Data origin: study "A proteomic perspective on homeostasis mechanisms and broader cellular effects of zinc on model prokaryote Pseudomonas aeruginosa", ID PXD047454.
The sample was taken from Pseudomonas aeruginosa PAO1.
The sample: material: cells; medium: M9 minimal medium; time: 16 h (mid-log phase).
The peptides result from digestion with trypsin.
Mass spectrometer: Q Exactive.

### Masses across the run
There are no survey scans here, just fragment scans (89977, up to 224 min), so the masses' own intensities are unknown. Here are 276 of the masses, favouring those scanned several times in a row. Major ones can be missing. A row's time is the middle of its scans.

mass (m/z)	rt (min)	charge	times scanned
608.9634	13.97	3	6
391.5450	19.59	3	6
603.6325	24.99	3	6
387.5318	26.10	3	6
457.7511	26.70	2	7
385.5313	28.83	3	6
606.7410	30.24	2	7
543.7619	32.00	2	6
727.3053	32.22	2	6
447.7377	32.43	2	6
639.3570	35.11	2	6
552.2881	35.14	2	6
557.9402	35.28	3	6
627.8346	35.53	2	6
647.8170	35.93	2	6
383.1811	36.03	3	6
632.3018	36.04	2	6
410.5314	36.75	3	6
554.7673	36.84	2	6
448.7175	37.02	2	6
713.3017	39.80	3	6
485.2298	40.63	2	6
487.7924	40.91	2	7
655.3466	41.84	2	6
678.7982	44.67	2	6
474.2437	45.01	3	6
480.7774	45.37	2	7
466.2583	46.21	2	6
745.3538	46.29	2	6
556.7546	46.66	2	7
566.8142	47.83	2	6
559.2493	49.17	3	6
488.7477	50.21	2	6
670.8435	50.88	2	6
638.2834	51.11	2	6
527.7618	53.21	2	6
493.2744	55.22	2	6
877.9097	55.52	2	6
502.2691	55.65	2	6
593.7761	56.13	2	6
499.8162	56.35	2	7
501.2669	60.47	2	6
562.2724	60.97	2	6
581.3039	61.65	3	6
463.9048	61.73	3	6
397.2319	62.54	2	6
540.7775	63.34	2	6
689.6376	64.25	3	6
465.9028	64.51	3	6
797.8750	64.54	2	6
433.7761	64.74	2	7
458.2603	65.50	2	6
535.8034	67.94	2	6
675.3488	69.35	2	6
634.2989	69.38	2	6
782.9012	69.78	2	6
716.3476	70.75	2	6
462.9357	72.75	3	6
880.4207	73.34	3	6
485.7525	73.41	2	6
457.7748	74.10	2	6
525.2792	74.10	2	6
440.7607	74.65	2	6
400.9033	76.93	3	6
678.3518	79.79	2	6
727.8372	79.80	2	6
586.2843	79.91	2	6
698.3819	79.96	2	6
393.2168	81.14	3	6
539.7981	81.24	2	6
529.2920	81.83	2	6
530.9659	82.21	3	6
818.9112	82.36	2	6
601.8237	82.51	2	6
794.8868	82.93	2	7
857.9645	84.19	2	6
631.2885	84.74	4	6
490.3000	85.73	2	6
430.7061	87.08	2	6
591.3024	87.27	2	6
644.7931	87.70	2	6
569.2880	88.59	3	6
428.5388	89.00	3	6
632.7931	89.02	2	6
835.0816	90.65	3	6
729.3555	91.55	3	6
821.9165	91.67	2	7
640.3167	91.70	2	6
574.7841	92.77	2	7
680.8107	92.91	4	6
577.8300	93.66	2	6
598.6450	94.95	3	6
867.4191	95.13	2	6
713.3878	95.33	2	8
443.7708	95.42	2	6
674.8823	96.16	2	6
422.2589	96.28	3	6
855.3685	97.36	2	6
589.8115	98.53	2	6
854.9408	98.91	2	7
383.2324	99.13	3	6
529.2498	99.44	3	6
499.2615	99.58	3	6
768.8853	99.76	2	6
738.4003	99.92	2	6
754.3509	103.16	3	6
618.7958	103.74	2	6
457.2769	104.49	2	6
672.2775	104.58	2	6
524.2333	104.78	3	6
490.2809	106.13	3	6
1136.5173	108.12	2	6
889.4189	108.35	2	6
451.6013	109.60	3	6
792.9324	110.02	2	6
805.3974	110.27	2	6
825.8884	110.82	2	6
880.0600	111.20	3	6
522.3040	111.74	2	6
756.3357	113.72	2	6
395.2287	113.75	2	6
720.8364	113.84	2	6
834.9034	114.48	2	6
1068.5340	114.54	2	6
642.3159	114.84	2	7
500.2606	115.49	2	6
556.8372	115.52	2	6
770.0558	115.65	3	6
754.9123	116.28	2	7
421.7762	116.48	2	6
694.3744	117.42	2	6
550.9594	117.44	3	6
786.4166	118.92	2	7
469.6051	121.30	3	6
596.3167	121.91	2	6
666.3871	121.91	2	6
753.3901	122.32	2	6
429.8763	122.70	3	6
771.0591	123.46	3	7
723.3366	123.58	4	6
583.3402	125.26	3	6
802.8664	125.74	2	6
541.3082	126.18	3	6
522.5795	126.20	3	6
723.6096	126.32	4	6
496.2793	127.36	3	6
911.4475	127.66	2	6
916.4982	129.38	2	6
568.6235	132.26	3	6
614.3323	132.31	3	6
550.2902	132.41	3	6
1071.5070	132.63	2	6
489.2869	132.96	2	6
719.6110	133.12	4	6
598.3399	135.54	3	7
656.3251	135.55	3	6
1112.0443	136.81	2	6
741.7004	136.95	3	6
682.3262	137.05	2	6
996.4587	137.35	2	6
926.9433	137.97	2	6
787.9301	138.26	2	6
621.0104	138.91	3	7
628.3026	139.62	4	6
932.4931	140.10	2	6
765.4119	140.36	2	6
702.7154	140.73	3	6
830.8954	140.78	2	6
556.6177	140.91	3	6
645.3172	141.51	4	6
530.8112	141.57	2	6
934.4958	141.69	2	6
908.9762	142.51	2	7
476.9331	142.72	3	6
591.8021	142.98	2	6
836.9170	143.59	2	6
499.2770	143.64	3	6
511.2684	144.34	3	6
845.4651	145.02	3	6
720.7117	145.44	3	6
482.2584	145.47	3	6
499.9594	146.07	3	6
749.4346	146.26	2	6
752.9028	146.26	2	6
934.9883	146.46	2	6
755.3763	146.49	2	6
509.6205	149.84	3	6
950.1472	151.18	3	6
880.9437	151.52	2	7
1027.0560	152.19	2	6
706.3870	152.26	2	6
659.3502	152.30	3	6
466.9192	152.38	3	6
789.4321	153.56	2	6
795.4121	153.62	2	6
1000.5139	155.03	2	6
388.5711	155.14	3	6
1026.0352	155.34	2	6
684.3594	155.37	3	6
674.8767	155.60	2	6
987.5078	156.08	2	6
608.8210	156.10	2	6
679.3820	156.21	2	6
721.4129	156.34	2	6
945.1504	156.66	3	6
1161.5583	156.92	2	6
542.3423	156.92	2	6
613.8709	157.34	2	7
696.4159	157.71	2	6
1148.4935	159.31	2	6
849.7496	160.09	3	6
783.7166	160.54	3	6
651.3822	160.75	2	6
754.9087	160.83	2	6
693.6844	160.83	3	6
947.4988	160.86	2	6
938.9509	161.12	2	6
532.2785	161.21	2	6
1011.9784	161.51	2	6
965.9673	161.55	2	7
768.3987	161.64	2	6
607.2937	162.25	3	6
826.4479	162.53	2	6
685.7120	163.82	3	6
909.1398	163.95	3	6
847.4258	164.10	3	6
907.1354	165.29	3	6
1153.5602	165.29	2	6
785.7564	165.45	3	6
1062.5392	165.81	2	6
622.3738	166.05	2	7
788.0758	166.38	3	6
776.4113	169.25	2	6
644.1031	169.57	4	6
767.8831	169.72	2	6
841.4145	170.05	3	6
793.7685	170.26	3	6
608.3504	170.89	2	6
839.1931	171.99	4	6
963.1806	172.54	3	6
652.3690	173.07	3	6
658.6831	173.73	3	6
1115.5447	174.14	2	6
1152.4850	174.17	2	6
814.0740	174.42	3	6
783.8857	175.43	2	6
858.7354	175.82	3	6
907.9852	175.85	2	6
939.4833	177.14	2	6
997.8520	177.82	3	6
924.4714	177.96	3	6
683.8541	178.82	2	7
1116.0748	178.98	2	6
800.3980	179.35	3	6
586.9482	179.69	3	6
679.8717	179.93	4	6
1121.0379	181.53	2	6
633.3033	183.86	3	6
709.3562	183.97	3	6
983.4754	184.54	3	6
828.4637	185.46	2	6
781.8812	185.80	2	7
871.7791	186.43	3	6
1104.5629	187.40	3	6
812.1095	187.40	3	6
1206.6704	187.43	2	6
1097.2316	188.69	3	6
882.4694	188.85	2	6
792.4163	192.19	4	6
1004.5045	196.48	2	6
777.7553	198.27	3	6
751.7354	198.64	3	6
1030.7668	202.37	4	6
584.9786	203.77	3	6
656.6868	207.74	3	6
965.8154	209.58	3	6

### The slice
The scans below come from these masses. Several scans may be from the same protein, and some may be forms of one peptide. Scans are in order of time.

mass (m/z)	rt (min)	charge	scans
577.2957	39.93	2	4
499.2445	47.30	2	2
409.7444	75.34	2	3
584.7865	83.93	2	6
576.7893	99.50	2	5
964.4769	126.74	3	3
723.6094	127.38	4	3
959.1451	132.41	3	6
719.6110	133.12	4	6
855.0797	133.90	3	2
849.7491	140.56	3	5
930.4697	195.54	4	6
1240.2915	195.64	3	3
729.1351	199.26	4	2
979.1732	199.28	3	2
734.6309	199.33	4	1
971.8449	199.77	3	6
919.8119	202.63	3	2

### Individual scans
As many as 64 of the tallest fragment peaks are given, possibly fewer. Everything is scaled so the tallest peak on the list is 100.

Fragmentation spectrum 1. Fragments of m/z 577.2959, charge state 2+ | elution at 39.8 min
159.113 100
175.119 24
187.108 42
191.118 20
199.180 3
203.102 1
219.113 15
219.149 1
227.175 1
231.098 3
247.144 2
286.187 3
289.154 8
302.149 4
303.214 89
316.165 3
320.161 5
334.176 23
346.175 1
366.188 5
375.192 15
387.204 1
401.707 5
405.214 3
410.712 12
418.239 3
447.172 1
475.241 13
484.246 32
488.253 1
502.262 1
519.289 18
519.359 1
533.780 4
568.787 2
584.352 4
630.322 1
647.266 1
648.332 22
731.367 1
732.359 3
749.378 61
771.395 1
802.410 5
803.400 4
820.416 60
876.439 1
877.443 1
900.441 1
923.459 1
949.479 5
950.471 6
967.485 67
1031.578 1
Fragment matches:
175.12 y1 +R
303.21 y2 +K
418.24 y3 +D
519.29 y4 +T
648.33 y5 +E
749.38 y6 +T
375.19 y6^2
820.42 y7 +A
410.71 y7^2
967.49 y8 +F
484.25 y8^2
533.78 y9^2 +V
187.11 b2 +SV
334.18 b3 +F
405.21 b4 +A
286.19 y2-NH3
502.26 y4-NH3
630.32 y5-H2O
731.37 y6-H2O
732.36 y6-NH3
366.19 y6-H2O^2
802.41 y7-H2O
401.71 y7-H2O^2
949.48 y8-H2O
475.24 y8-H2O^2
316.17 b3-H2O
387.20 b4-H2O
488.25 b5-H2O
159.11 a2
568.79 prec-NH3^2
191.12 int. FA-CO
203.10 int. TE-CO
219.11 int. FA
219.15 int. VF-CO
231.10 int. TE
247.14 int. VF
302.15 int. FAT-H2O
320.16 int. FAT
447.17 int. TETD
Peptide candidates: {"SVFATETDKR": "99%"}
From: NADP-dependent malic enzyme (PA5046, Q9HUD3)

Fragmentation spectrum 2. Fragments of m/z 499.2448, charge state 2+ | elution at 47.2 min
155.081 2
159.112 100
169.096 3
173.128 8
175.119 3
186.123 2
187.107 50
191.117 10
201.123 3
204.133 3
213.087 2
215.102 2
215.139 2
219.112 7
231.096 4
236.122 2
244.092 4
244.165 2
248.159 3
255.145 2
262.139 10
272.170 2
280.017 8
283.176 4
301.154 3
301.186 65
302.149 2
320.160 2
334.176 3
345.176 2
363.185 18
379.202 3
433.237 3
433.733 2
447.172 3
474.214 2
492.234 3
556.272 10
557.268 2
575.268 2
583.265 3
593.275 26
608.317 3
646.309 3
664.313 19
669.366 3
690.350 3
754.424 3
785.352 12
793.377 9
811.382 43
Compared with scan 1, the neutral mass is about 156.10 Da lighter. Recurring here: that scan's b2 and b3. Shifted by that mass: that scan's y3 to 262.14 (y2 here), y4 to 363.19 (y3 here), y5 to 492.23 (y4 here), y6 to 593.28 (y5 here), y7 to 664.31 (y6 here).
Fragment matches:
262.14 y2 +DK
363.19 y3 +T
492.23 y4 +E
593.28 y5 +T
664.31 y6 +A
811.38 y7 +F
187.11 b2 +SV
334.18 b3 +F
345.18 y3-H2O
474.21 y4-H2O
575.27 y5-H2O
646.31 y6-H2O
793.38 y7-H2O
169.10 b2-H2O
159.11 a2
191.12 int. FA-CO
213.09 int. TE-H2O
219.11 int. FA
231.10 int. TE
302.15 int. FAT-H2O
320.16 int. FAT
447.17 int. TETD
Peptide candidates: {"SVFATETDK": "99%"}
From: NADP-dependent malic enzyme (PA5046, Q9HUD3)

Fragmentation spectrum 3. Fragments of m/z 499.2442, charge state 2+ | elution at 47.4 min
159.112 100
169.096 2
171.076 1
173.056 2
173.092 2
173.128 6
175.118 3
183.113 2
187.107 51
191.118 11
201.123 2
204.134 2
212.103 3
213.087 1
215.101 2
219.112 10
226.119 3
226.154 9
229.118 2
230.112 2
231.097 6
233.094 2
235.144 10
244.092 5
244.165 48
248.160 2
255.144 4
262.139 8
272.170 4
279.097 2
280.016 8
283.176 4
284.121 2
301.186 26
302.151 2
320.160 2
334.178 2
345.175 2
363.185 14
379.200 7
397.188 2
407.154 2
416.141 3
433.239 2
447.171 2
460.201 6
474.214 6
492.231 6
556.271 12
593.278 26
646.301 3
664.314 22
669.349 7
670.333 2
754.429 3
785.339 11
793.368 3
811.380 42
Same precursor as scan 2 and at about the same time. Recurring here: scan 2's b2, b3, y2, y3, y4, y5, y6 and y7.
Fragment matches:
262.14 y2 +DK
363.19 y3 +T
492.23 y4 +E
593.28 y5 +T
664.31 y6 +A
811.38 y7 +F
187.11 b2 +SV
334.18 b3 +F
345.18 y3-H2O
474.21 y4-H2O
646.30 y6-H2O
793.37 y7-H2O
397.19 y7-H2O^2
169.10 b2-H2O
159.11 a2
173.09 int. AT
191.12 int. FA-CO
213.09 int. TE-H2O
219.11 int. FA
231.10 int. TE
302.15 int. FAT-H2O
320.16 int. FAT
447.17 int. TETD
Peptide candidates: {"SVFATETDK": "99%"}
From: NADP-dependent malic enzyme (PA5046, Q9HUD3)

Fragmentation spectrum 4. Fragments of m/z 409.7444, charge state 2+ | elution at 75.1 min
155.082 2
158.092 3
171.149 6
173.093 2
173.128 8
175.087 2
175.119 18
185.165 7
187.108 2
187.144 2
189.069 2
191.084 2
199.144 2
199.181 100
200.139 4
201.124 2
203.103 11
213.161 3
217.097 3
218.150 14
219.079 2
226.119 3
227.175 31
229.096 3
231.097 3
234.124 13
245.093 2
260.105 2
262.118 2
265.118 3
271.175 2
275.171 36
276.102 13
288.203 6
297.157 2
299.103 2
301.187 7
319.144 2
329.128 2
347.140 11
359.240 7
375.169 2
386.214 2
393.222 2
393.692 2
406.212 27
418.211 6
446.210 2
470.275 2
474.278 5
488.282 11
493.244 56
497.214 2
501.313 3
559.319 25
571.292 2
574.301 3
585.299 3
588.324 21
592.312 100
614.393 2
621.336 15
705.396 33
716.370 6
Fragment matches:
218.15 y2 +AK
275.17 y3 +G
406.21 y4 +M
493.24 y5 +S
592.31 y6 +V
705.40 y7 +L
227.18 b2 +LL
200.14 y2-H2O
201.12 y2-NH3
574.30 y6-H2O
199.18 a2
185.17 int. LV-CO
187.11 int. VS
189.07 int. MG
191.08 int. SM-CO
213.16 int. LV
219.08 int. SM
260.11 int. MGA
276.10 int. SMG
347.14 int. SMGA
375.17 int. VSMG
Peptide candidates: {"LLVSMGAK": "99%"}
From: NADP-dependent malic enzyme (PA5046, Q9HUD3)

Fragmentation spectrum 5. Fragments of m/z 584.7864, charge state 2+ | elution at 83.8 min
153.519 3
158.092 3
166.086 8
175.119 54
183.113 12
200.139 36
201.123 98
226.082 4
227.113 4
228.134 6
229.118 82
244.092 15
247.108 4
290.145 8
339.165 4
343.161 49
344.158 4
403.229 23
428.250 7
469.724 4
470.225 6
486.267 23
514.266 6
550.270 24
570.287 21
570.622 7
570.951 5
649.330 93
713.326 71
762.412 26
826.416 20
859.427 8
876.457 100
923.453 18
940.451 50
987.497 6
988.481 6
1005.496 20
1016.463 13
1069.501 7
Fragment matches:
175.12 y1 +R
290.15 y2 +D
403.23 y3 +I
550.27 y4 +M[+15.9949]
713.33 y5 +Y
826.42 y6 +I
940.45 y7 +N
1069.50 y8 +E
229.12 b2 +VE
343.16 b3 +N
158.09 y1-NH3
486.27 y4-CH4SO
649.33 y5-CH4SO
762.41 y6-CH4SO
876.46 y7-CH4SO
1005.50 y8-CH4SO
201.12 a2
200.14 int. NI-CO
226.08 int. EN-H2O
228.13 int. NI
244.09 int. EN
Peptide candidates: {"VENIYM[+15.9949]IDR": "99%"}
From: NADP-dependent malic enzyme (PA5046, Q9HUD3)

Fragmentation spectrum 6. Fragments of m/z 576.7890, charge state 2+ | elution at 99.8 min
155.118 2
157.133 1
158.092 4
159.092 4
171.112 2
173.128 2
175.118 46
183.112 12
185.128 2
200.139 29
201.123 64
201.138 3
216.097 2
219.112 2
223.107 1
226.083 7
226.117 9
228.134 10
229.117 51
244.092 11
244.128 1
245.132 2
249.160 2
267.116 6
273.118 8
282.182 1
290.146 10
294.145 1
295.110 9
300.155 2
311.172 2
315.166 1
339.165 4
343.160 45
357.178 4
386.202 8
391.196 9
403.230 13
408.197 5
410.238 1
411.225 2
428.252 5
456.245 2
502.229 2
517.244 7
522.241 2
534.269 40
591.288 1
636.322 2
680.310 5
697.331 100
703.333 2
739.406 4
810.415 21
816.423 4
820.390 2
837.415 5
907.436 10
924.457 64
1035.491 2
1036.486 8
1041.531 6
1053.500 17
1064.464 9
Compared with scan 5, the neutral mass is about 15.99 Da lighter. Shared peaks include that scan's b2, b3, y1, y2 and y3. Moved by the same mass: that scan's y4 to 534.27, y5 to 697.33, y6 to 810.42, y7 to 924.46, y8 to 1053.50.
Fragment matches:
175.12 y1 +R
290.15 y2 +D
403.23 y3 +I
534.27 y4 +M
697.33 y5 +Y
810.42 y6 +I
924.46 y7 +N
1053.50 y8 +E
229.12 b2 +VE
343.16 b3 +N
456.25 b4 +I
158.09 y1-NH3
273.12 y2-NH3
386.20 y3-NH3
517.24 y4-NH3
680.31 y5-NH3
907.44 y7-NH3
1035.49 y8-H2O
201.12 a2
315.17 a3
200.14 int. NI-CO
216.10 int. EN-CO
226.08 int. EN-H2O
228.13 int. NI
244.09 int. EN
245.13 int. MI
267.12 int. YM-CO
295.11 int. YM
339.17 int. ENI-H2O
357.18 int. ENI
391.20 int. NIY
408.20 int. IYM
Peptide candidates: {"VENIYMIDR": "99%"}
From: NADP-dependent malic enzyme (PA5046, Q9HUD3)
Likely also present: LAATAASVPQLQAEAER, 3+, precursor 575.98. Ions: b2 185.13, b5 428.25, y6 703.33, y7 816.42, y9 1041.53

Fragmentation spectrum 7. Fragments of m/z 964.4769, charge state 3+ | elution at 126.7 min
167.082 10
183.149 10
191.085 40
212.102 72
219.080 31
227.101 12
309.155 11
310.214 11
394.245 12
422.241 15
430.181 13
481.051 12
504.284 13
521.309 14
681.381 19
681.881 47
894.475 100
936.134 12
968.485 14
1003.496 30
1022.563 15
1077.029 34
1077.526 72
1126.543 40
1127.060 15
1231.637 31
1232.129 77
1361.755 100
Fragment matches:
894.48 y8
1022.56 y9 +K
1361.76 y12 +PEI
681.38 y12^2
1003.50 y18^2
1077.03 y19^2 +F
1126.54 y20^2 +V
1231.64 y22^2 +PI
219.08 b2 +M[+15.9949]A
430.18 b4 +PN
191.09 a2
212.10 int. PN
227.10 int. PE
309.16 int. PNP
310.21 int. PIV
422.24 int. PNPI
521.31 int. PNPIV
1077.53 y19^2+i
1232.13 y22^2+i
Peptide candidates: {"M[+15.9949]APNPIVFAC[+57.0215]SNPDPEIKPELAHATR": "90%"}
From: NADP-dependent malic enzyme (PA5046, Q9HUD3)

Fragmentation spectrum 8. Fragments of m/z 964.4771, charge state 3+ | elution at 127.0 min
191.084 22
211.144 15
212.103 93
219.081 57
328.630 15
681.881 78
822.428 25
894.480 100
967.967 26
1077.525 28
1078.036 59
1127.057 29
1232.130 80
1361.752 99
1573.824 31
Same precursor as scan 7 and at about the same time. The peaks in common include scan 7's b2, y8 and y12.
Fragment matches:
894.48 y8
1361.75 y12
1573.82 y14 +PD
967.97 y17^2 +C[+57.0215]SN
219.08 b2 +M[+15.9949]A
191.08 a2
211.14 int. PI
212.10 int. PN
Peptide candidates: {"M[+15.9949]APNPIVFAC[+57.0215]SNPDPEIKPELAHATR": "60%", "other": "40%"}
From: NADP-dependent malic enzyme (PA5046, Q9HUD3), if the peptide is right

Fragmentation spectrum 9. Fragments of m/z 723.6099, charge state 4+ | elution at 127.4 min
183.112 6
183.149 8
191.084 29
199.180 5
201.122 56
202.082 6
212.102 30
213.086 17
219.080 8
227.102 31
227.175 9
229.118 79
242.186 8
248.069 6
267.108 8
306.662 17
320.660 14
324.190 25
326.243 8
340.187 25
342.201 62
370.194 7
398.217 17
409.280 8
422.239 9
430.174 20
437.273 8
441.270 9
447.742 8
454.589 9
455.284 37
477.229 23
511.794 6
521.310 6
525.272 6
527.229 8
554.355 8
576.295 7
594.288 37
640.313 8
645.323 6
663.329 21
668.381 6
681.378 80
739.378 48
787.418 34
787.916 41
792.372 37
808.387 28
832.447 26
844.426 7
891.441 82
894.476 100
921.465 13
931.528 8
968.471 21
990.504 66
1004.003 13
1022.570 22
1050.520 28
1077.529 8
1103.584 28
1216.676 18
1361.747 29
Same neutral mass as scan 7, in a different charge state. The peaks in common include scan 7's b2, b4, y8, y9, y12 and y12^2.
Fragment matches:
668.38 y6
894.48 y8 +PE
447.74 y8^2
1022.57 y9 +K
511.79 y9^2
422.24 y11^3 +EI
1361.75 y12 +P
681.38 y12^2
454.59 y12^3
787.42 y14^2 +PD
219.08 b2 +M[+15.9949]A
430.17 b4 +PN
527.23 b5 +P
640.31 b6 +I
739.38 b7 +V
191.08 a2
340.19 int. PEI
521.31 int. PNPIV
787.92 y14^2+i
Peptide candidates: {"M[+15.9949]APNPIVFAC[+57.0215]SNPDPEIKPELAHATR": "90%"}
From: NADP-dependent malic enzyme (PA5046, Q9HUD3)

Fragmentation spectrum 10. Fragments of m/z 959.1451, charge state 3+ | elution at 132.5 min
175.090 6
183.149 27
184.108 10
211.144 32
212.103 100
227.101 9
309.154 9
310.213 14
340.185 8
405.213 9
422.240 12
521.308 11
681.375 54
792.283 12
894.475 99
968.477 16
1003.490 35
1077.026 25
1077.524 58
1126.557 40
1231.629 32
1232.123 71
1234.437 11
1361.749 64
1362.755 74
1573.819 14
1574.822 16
Against scan 7, the neutral mass is about 16.00 Da lighter. Shared peaks include that scan's y8, y12, y12^2, y18^2, y19^2, y20^2 and y22^2.
Fragment matches:
894.48 y8
1361.75 y12
681.38 y12^2
1573.82 y14 +PD
1003.49 y18^2
1077.03 y19^2 +F
1126.56 y20^2 +V
1231.63 y22^2 +PI
175.09 a2
183.15 int. PI-CO
184.11 int. PN-CO
211.14 int. PI
212.10 int. PN
227.10 int. PE
309.15 int. PNP
310.21 int. PIV
340.19 int. PEI
422.24 int. PNPI
521.31 int. PNPIV
1077.52 y19^2+i
1232.12 y22^2+i
1362.76 y12+i
1574.82 y14+i
Peptide candidates: {"MAPNPIVFAC[+57.0215]SNPDPEIKPELAHATR": "90%"}
From: NADP-dependent malic enzyme (PA5046, Q9HUD3)

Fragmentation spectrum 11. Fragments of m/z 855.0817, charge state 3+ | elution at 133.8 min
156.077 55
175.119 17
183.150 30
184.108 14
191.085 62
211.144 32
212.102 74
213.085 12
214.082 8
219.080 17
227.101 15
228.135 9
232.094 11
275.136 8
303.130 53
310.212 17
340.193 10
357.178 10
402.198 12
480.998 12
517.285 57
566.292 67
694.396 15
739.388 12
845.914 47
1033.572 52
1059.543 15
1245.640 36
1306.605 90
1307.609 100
Compared with scan 7, the neutral mass is about 328.19 Da lighter. The peaks in common include scan 7's b2. Shifted by that mass, divided by the ion's charge: scan 7's y8 to 566.29 (y5 here), y12 to 1033.57 (y9 here), y12^2 to 517.29 (y9^2 here).
Fragment matches:
156.08 y1 +H
340.19 y3 +LA
566.29 y5 +PE
694.40 y6 +K
1033.57 y9 +PEI
517.29 y9^2
1245.64 y11 +PD
219.08 b2 +M[+15.9949]A
739.39 b7
191.09 a2
310.21 int. PIV
Peptide candidates: {"M[+15.9949]APNPIVFAC[+57.0215]SNPDPEIKPELAH": "90%"}
From: NADP-dependent malic enzyme (PA5046, Q9HUD3)

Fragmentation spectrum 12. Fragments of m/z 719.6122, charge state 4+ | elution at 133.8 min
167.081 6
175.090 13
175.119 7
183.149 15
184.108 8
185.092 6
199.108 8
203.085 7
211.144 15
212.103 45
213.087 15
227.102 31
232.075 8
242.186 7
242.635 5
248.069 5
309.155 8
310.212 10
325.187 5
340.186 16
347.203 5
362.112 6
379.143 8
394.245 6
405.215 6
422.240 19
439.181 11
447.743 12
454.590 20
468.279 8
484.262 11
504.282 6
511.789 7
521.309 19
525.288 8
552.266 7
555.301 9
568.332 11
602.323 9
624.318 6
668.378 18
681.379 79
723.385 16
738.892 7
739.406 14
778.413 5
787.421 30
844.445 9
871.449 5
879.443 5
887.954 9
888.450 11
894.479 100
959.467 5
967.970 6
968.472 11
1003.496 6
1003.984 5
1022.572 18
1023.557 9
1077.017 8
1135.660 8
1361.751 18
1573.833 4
The same neutral mass as scan 10, in a different charge state. Recurring here: scan 10's y8, y12, y12^2, y14, y18^2 and y19^2.
Fragment matches:
175.12 y1 +R
347.20 y3 +AT
484.26 y4 +H
242.64 y4^2
555.30 y5 +A
668.38 y6 +L
894.48 y8 +PE
447.74 y8^2
1022.57 y9 +K
511.79 y9^2
1135.66 y10 +I
568.33 y10^2
422.24 y11^3 +E
1361.75 y12 +P
681.38 y12^2
454.59 y12^3
738.89 y13^2 +D
1573.83 y14 +P
787.42 y14^2
525.29 y14^3
844.45 y15^2 +N
887.95 y16^2 +S
967.97 y17^2 +C[+57.0215]
1003.50 y18^2 +A
1077.02 y19^2 +F
203.09 b2 +MA
624.32 b6
723.39 b7 +V
778.41 y14-H2O^2
879.44 y16-NH3^2
959.47 y17-NH3^2
175.09 a2
183.15 int. PI-CO
184.11 int. PN-CO
185.09 int. PD-CO
199.11 int. PE-CO
211.14 int. PI
212.10 int. PN
213.09 int. PD
227.10 int. PE
232.08 int. AC[+57.0215]
242.19 int. IK
248.07 int. C[+57.0215]S
309.16 int. PNP
310.21 int. PIV
325.19 int. NPI
340.19 int. PEI
362.11 int. C[+57.0215]SN
379.14 int. FAC[+57.0215]
439.18 int. PDPE
468.28 int. PEIK
521.31 int. PNPIV
552.27 int. PDPEI
888.45 y16^2+i
968.47 y17^2+i
Peptide candidates: {"MAPNPIVFAC[+57.0215]SNPDPEIKPELAHATR": "99%"}
From: NADP-dependent malic enzyme (PA5046, Q9HUD3)

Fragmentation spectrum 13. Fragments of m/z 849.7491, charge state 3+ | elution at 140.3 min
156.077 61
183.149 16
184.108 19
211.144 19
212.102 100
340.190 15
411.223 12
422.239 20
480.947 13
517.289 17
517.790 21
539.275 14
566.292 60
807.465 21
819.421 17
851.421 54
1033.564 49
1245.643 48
Compared with scan 11, this peptide measures about 16.00 Da lighter. Shared peaks include scan 11's y1, y5, y9, y9^2 and y11.
Fragment matches:
156.08 y1 +H
566.29 y5
807.47 y7 +IK
1033.56 y9 +PE
517.29 y9^2
1245.64 y11 +PD
183.15 int. PI-CO
184.11 int. PN-CO
211.14 int. PI
212.10 int. PN
411.22 int. PELA
422.24 int. PNPI
517.79 y9^2+i
Peptide candidates: {"MAPNPIVFAC[+57.0215]SNPDPEIKPELAH": "60%", "other": "40%"}
From: NADP-dependent malic enzyme (PA5046, Q9HUD3), if the peptide is right

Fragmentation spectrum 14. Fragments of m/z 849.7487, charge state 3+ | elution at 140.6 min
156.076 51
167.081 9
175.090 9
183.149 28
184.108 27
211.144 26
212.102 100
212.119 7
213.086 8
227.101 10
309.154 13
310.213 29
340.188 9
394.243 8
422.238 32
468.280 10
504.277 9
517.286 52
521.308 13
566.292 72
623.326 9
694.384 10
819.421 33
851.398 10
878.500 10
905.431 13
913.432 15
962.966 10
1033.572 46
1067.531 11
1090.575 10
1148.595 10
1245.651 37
Against scan 11, this peptide measures about 16.00 Da lighter. The peaks in common include that scan's y1, y5, y6, y9, y9^2 and y11.
Fragment matches:
156.08 y1 +H
566.29 y5
694.38 y6 +K
1033.57 y9 +PEI
517.29 y9^2
1148.60 y10 +D
1245.65 y11 +P
623.33 y11^2
1067.53 y19^2
175.09 a2
183.15 int. PI-CO
184.11 int. PN-CO
211.14 int. PI
212.10 int. PN
213.09 int. PD
227.10 int. PE
309.15 int. PNP
310.21 int. PIV
340.19 int. PEI
422.24 int. PNPI
468.28 int. PEIK
521.31 int. PNPIV
Peptide candidates: {"MAPNPIVFAC[+57.0215]SNPDPEIKPELAH": "90%"}
From: NADP-dependent malic enzyme (PA5046, Q9HUD3)

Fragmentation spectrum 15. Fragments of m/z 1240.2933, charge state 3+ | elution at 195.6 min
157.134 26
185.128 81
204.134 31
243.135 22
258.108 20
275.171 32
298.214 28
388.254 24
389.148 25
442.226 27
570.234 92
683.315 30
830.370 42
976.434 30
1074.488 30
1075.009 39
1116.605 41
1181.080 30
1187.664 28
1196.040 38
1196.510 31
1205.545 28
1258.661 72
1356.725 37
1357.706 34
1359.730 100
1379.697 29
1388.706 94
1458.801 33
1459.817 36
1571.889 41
Fragment matches:
204.13 y2 +GK
275.17 y3 +A
388.25 y4 +L
1116.61 y11
1359.73 y14 +TAA
1458.80 y15 +V
1571.89 y16 +I
1388.71 y27^2
185.13 b2 +AL
298.21 b3 +I
830.37 b7
1074.49 b19^2
1379.70 y27-H2O^2
157.13 a2
243.14 int. IE
258.11 int. EQ
389.15 int. C[+57.0215]DI
Peptide candidates: {"ALIEQC[+57.0215]DIPVFHDDQHGTAIVTAAGMLNALELAGK": "90%"}
From: NADP-dependent malic enzyme (PA5046, Q9HUD3)

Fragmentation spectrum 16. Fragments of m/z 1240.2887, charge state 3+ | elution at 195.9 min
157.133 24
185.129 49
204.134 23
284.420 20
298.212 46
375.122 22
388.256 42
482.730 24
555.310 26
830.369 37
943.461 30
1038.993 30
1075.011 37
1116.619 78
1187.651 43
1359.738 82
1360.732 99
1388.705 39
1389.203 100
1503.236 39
Same precursor as scan 15 and at about the same time. The peaks in common include that scan's b2, b3, b7, y2, y4, y11, y14 and y27^2.
Fragment matches:
204.13 y2 +GK
388.26 y4 +LA
1116.62 y11
1187.65 y12 +A
1359.74 y14 +TA
1388.71 y27^2
185.13 b2 +AL
298.21 b3 +I
555.31 b5 +EQ
830.37 b7 +C[+57.0215]D
943.46 b8 +I
1038.99 b18^2
157.13 a2
1360.73 y14+i
1389.20 y27^2+i
Peptide candidates: {"ALIEQC[+57.0215]DIPVFHDDQHGTAIVTAAGMLNALELAGK": "90%"}
From: NADP-dependent malic enzyme (PA5046, Q9HUD3)

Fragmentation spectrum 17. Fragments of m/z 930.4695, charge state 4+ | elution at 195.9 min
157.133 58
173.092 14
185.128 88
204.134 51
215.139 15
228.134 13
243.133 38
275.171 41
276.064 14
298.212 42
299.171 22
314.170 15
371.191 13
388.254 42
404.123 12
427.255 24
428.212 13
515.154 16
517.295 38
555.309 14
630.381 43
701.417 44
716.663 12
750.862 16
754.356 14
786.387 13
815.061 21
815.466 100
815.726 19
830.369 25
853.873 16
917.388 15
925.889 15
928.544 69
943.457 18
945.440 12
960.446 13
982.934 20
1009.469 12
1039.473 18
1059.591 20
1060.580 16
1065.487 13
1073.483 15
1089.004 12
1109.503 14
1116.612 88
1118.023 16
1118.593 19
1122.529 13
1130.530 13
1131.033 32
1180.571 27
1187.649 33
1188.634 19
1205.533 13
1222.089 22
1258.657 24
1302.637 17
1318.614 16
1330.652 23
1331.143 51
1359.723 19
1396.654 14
The same neutral mass as scan 16, at another charge and at about the same time. Recurring here: that scan's b5, b7, b8, y2, y4, y11, y12 and y14.
Fragment matches:
204.13 y2 +GK
275.17 y3 +A
388.25 y4 +L
517.30 y5 +E
630.38 y6 +L
701.42 y7 +A
815.47 y8 +N
928.54 y9 +L
1059.59 y10 +M
1116.61 y11 +G
1187.65 y12 +A
1359.72 y14 +TA
185.13 b2 +AL
298.21 b3 +I
427.26 b4 +E
555.31 b5 +Q
830.37 b7 +C[+57.0215]D
943.46 b8 +I
716.66 b19^3
1131.03 b20^2 +I
754.36 b20^3
1180.57 b21^2 +V
1330.65 b25^2
1065.49 b19-H2O^2
1222.09 b22-H2O^2
157.13 a2
173.09 int. TA
215.14 int. IE-CO
228.13 int. LN
243.13 int. IE
276.06 int. C[+57.0215]D
299.17 int. LNA
314.17 int. ALE
371.19 int. IEQ
404.12 int. QC[+57.0215]D
428.21 int. NALE
1331.14 b25^2+i
Peptide candidates: {"ALIEQC[+57.0215]DIPVFHDDQHGTAIVTAAGMLNALELAGK": "99%"}
From: NADP-dependent malic enzyme (PA5046, Q9HUD3)

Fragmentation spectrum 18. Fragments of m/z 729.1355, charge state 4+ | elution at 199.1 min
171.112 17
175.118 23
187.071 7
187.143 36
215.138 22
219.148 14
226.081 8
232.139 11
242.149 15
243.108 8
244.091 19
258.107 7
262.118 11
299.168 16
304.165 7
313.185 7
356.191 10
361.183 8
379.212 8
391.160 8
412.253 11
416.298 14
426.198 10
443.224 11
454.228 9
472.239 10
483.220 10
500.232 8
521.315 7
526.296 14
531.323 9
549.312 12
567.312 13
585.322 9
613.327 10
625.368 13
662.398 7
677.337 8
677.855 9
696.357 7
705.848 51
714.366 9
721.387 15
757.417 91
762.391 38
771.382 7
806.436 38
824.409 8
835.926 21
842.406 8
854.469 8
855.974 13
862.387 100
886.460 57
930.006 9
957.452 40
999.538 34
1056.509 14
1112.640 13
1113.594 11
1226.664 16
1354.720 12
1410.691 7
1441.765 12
Fragment matches:
175.12 y1 +R
416.30 y3 +LK
531.32 y4 +D
757.42 y6 +PE
379.21 y6^2
886.46 y7 +E
999.54 y8 +L
1112.64 y9 +L
1226.66 y10 +N
1354.72 y12 +GA
1441.77 y13 +S
721.39 y13^2
806.44 y15^2 +GL
855.97 y16^2 +V
215.14 b2 +TL
472.24 b5 +ADA
585.32 b6 +L
714.37 b7 +E
771.38 b8 +G
957.45 b10 +AD
1056.51 b11 +V
454.23 b5-H2O
567.31 b6-H2O
696.36 b7-H2O
824.41 b9-H2O
187.14 a2
187.07 int. AD
243.11 int. GAN
244.09 int. GAD
258.11 int. ADA
299.17 int. ANL
304.17 int. FVG
356.19 int. GANL
Peptide candidates: {"TLADALEGADVFVGLSGANLLEPEDLKR": "99%"}
From: NADP-dependent malic enzyme (PA5046, Q9HUD3)
Likely also present: VALQNVASAFNEFLGLQLHPSSTEEGR, 4+, precursor 729.37. Ions: b2 171.11, y2 232.14, y3 361.18, b4 412.25, b5 526.30, b6 625.37, b9 854.47, y8 862.39, y13 1410.69

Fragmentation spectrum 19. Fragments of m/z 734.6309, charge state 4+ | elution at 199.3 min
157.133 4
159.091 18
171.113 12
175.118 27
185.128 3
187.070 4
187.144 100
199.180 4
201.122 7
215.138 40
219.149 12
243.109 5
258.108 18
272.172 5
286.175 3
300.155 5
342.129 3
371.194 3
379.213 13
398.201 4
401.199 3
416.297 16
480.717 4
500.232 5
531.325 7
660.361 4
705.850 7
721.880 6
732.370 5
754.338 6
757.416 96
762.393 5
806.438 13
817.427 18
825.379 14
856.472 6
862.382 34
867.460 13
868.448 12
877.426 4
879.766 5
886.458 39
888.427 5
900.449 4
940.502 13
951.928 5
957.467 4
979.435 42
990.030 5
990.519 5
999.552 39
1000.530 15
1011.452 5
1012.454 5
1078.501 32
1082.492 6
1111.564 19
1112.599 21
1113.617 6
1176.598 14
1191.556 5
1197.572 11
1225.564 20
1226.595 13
Fragment matches: no assignments
Peptide candidates: unknown

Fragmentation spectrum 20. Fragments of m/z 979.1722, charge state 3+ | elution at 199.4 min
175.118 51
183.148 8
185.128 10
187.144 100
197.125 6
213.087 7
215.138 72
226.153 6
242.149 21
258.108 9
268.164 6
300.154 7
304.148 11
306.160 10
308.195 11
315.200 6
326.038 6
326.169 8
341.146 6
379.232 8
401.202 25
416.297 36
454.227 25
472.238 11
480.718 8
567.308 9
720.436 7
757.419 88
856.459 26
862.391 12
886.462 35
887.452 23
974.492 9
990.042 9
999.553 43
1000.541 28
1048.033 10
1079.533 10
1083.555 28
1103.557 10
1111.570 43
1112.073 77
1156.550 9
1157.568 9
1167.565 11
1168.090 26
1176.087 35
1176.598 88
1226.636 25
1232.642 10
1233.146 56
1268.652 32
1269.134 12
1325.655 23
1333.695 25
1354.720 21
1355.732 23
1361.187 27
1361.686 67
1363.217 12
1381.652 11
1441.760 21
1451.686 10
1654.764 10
Against scan 18, this peptide measures about 21.98 Da heavier. Shared peaks include scan 18's b5, y1, y3, y6, y7, y8, y12 and y13.
Fragment matches:
175.12 y1 +R
416.30 y3 +LK
757.42 y6 +PED
886.46 y7 +E
999.55 y8 +L
1354.72 y12
1441.76 y13 +S
1111.57 y21^2
1176.09 y22^2 +E
1232.64 y23^2 +L
1325.66 y25^2 +DA
1361.19 y26^2 +A
215.14 b2 +TL
401.20 b4 +AD
472.24 b5 +A
1381.65 b14
197.13 b2-H2O
268.16 b3-H2O
454.23 b5-H2O
567.31 b6-H2O
187.14 a2
185.13 int. LA
258.11 int. ADA
300.15 int. LAD
1112.07 y21^2+i
1176.60 y22^2+i
1355.73 y12+i
1361.69 y26^2+i
Peptide candidates: {"TLADALEGADVFVGLSGANLLEPEDLKR with a sodium ion in place of a proton (+21.982 Da) (unlocalised)": "90%"}
From: NADP-dependent malic enzyme (PA5046, Q9HUD3)

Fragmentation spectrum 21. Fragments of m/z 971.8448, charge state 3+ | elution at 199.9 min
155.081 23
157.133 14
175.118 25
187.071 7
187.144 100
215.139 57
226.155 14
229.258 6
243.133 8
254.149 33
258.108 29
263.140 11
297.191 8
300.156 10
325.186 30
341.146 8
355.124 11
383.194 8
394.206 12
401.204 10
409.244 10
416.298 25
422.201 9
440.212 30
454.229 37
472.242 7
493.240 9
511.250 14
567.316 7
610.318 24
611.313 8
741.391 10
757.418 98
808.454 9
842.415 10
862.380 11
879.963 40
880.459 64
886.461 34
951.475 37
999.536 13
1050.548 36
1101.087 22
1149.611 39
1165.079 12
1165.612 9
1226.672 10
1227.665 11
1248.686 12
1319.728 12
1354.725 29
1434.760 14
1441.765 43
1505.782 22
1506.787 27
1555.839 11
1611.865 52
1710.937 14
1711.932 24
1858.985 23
Same neutral mass as scan 18, at another charge. Recurring here: that scan's y1, y3, y6, y7, y8, y10, y12 and y13.
Fragment matches:
175.12 y1 +R
416.30 y3 +LK
757.42 y6 +PED
886.46 y7 +E
999.54 y8 +L
1226.67 y10 +NL
1354.73 y12 +GA
1441.77 y13 +S
1611.87 y15 +GL
1710.94 y16 +V
215.14 b2 +TL
401.20 b4 +AD
472.24 b5 +A
842.42 b9
383.19 b4-H2O
454.23 b5-H2O
567.32 b6-H2O
187.14 a2
187.07 int. AD
243.13 int. LE
258.11 int. ADA
300.16 int. LAD
1227.67 y10+i
1711.93 y16+i
Peptide candidates: {"TLADALEGADVFVGLSGANLLEPEDLKR": "99%"}
From: NADP-dependent malic enzyme (PA5046, Q9HUD3)

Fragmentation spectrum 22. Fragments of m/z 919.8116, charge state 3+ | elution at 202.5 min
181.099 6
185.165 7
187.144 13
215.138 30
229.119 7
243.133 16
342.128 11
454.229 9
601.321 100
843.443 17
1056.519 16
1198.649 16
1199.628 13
Compared with scan 21, the neutral mass is about 156.10 Da lighter. Recurring here: scan 21's b2. Shifted by that mass: that scan's y6 to 601.32 (y5 here), y8 to 843.44 (y7 here).
Fragment matches:
601.32 y5
843.44 y7 +LE
215.14 b2 +TL
1056.52 b11
454.23 b5-H2O
187.14 a2
229.12 int. DL
243.13 int. LE
342.13 int. PED
Peptide candidates: {"TLADALEGADVFVGLSGANLLEPEDLK": "60%", "other": "40%"}
From: NADP-dependent malic enzyme (PA5046, Q9HUD3), if the peptide is right

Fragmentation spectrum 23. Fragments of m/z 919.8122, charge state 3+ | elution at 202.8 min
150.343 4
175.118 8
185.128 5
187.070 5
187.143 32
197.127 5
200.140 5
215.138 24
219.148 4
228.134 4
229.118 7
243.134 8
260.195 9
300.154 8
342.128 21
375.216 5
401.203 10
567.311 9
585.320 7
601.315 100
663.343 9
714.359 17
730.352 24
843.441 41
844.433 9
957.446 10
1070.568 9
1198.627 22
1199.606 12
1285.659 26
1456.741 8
Compared with scan 21, the neutral mass is about 156.10 Da lighter. Recurring here: that scan's b2 and b4. Shifted by that mass: that scan's y3 to 260.20 (y2 here), y6 to 601.32 (y5 here), y7 to 730.35 (y6 here), y8 to 843.44 (y7 here), y10 to 1070.57 (y9 here).
Fragment matches:
260.20 y2 +LK
601.32 y5 +PED
730.35 y6 +E
843.44 y7 +L
1070.57 y9 +NL
1198.63 y11 +GA
1285.66 y12 +S
215.14 b2 +TL
401.20 b4 +AD
585.32 b6 +AL
714.36 b7 +E
957.45 b10 +GAD
197.13 b2-H2O
567.31 b6-H2O
187.14 a2
185.13 int. LA
187.07 int. AD
200.14 int. NL-CO
228.13 int. NL
229.12 int. DL
243.13 int. LE
300.15 int. LAD
342.13 int. PED
Peptide candidates: {"TLADALEGADVFVGLSGANLLEPEDLK": "90%"}
From: NADP-dependent malic enzyme (PA5046, Q9HUD3)

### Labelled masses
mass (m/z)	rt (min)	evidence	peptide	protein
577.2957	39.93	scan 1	SVFATETDKR	NADP-dependent malic enzyme (Q9HUD3)
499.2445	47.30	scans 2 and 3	SVFATETDK	NADP-dependent malic enzyme (Q9HUD3)
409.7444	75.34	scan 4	LLVSMGAK	NADP-dependent malic enzyme (Q9HUD3)
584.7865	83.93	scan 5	VENIYM[+15.9949]IDR	NADP-dependent malic enzyme (Q9HUD3)
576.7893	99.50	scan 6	VENIYMIDR	NADP-dependent malic enzyme (Q9HUD3)
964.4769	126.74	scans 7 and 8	M[+15.9949]APNPIVFAC[+57.0215]SNPDPEIKPELAHATR	NADP-dependent malic enzyme (Q9HUD3)
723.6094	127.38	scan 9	M[+15.9949]APNPIVFAC[+57.0215]SNPDPEIKPELAHATR	NADP-dependent malic enzyme (Q9HUD3)
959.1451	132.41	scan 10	MAPNPIVFAC[+57.0215]SNPDPEIKPELAHATR	NADP-dependent malic enzyme (Q9HUD3)
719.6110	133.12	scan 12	MAPNPIVFAC[+57.0215]SNPDPEIKPELAHATR	NADP-dependent malic enzyme (Q9HUD3)
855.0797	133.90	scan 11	M[+15.9949]APNPIVFAC[+57.0215]SNPDPEIKPELAH	NADP-dependent malic enzyme (Q9HUD3)
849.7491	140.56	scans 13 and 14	MAPNPIVFAC[+57.0215]SNPDPEIKPELAH	NADP-dependent malic enzyme (Q9HUD3)
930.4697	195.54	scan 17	ALIEQC[+57.0215]DIPVFHDDQHGTAIVTAAGMLNALELAGK	NADP-dependent malic enzyme (Q9HUD3)
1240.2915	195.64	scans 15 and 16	ALIEQC[+57.0215]DIPVFHDDQHGTAIVTAAGMLNALELAGK	NADP-dependent malic enzyme (Q9HUD3)
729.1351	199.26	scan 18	TLADALEGADVFVGLSGANLLEPEDLKR	NADP-dependent malic enzyme (Q9HUD3)
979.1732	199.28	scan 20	TLADALEGADVFVGLSGANLLEPEDLKR with a sodium ion in place of a proton (+21.982 Da); the site is not settled	NADP-dependent malic enzyme (Q9HUD3)
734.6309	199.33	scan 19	no label	-
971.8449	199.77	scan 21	TLADALEGADVFVGLSGANLLEPEDLKR	NADP-dependent malic enzyme (Q9HUD3)
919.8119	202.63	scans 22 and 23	TLADALEGADVFVGLSGANLLEPEDLK	NADP-dependent malic enzyme (Q9HUD3)

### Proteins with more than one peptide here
- Scans 1, 2, 3, 4, 5, 6, 7, 9, 10, 11, 12, 14, 15, 16, 17, 18, 20, 21 and 23: 9 peptides of NADP-dependent malic enzyme (PA5046, Q9HUD3). These scans cover residues 148-182, 204-220 and 236-299 of its 422 residues. Scans 8, 13 and 22 may belong here too.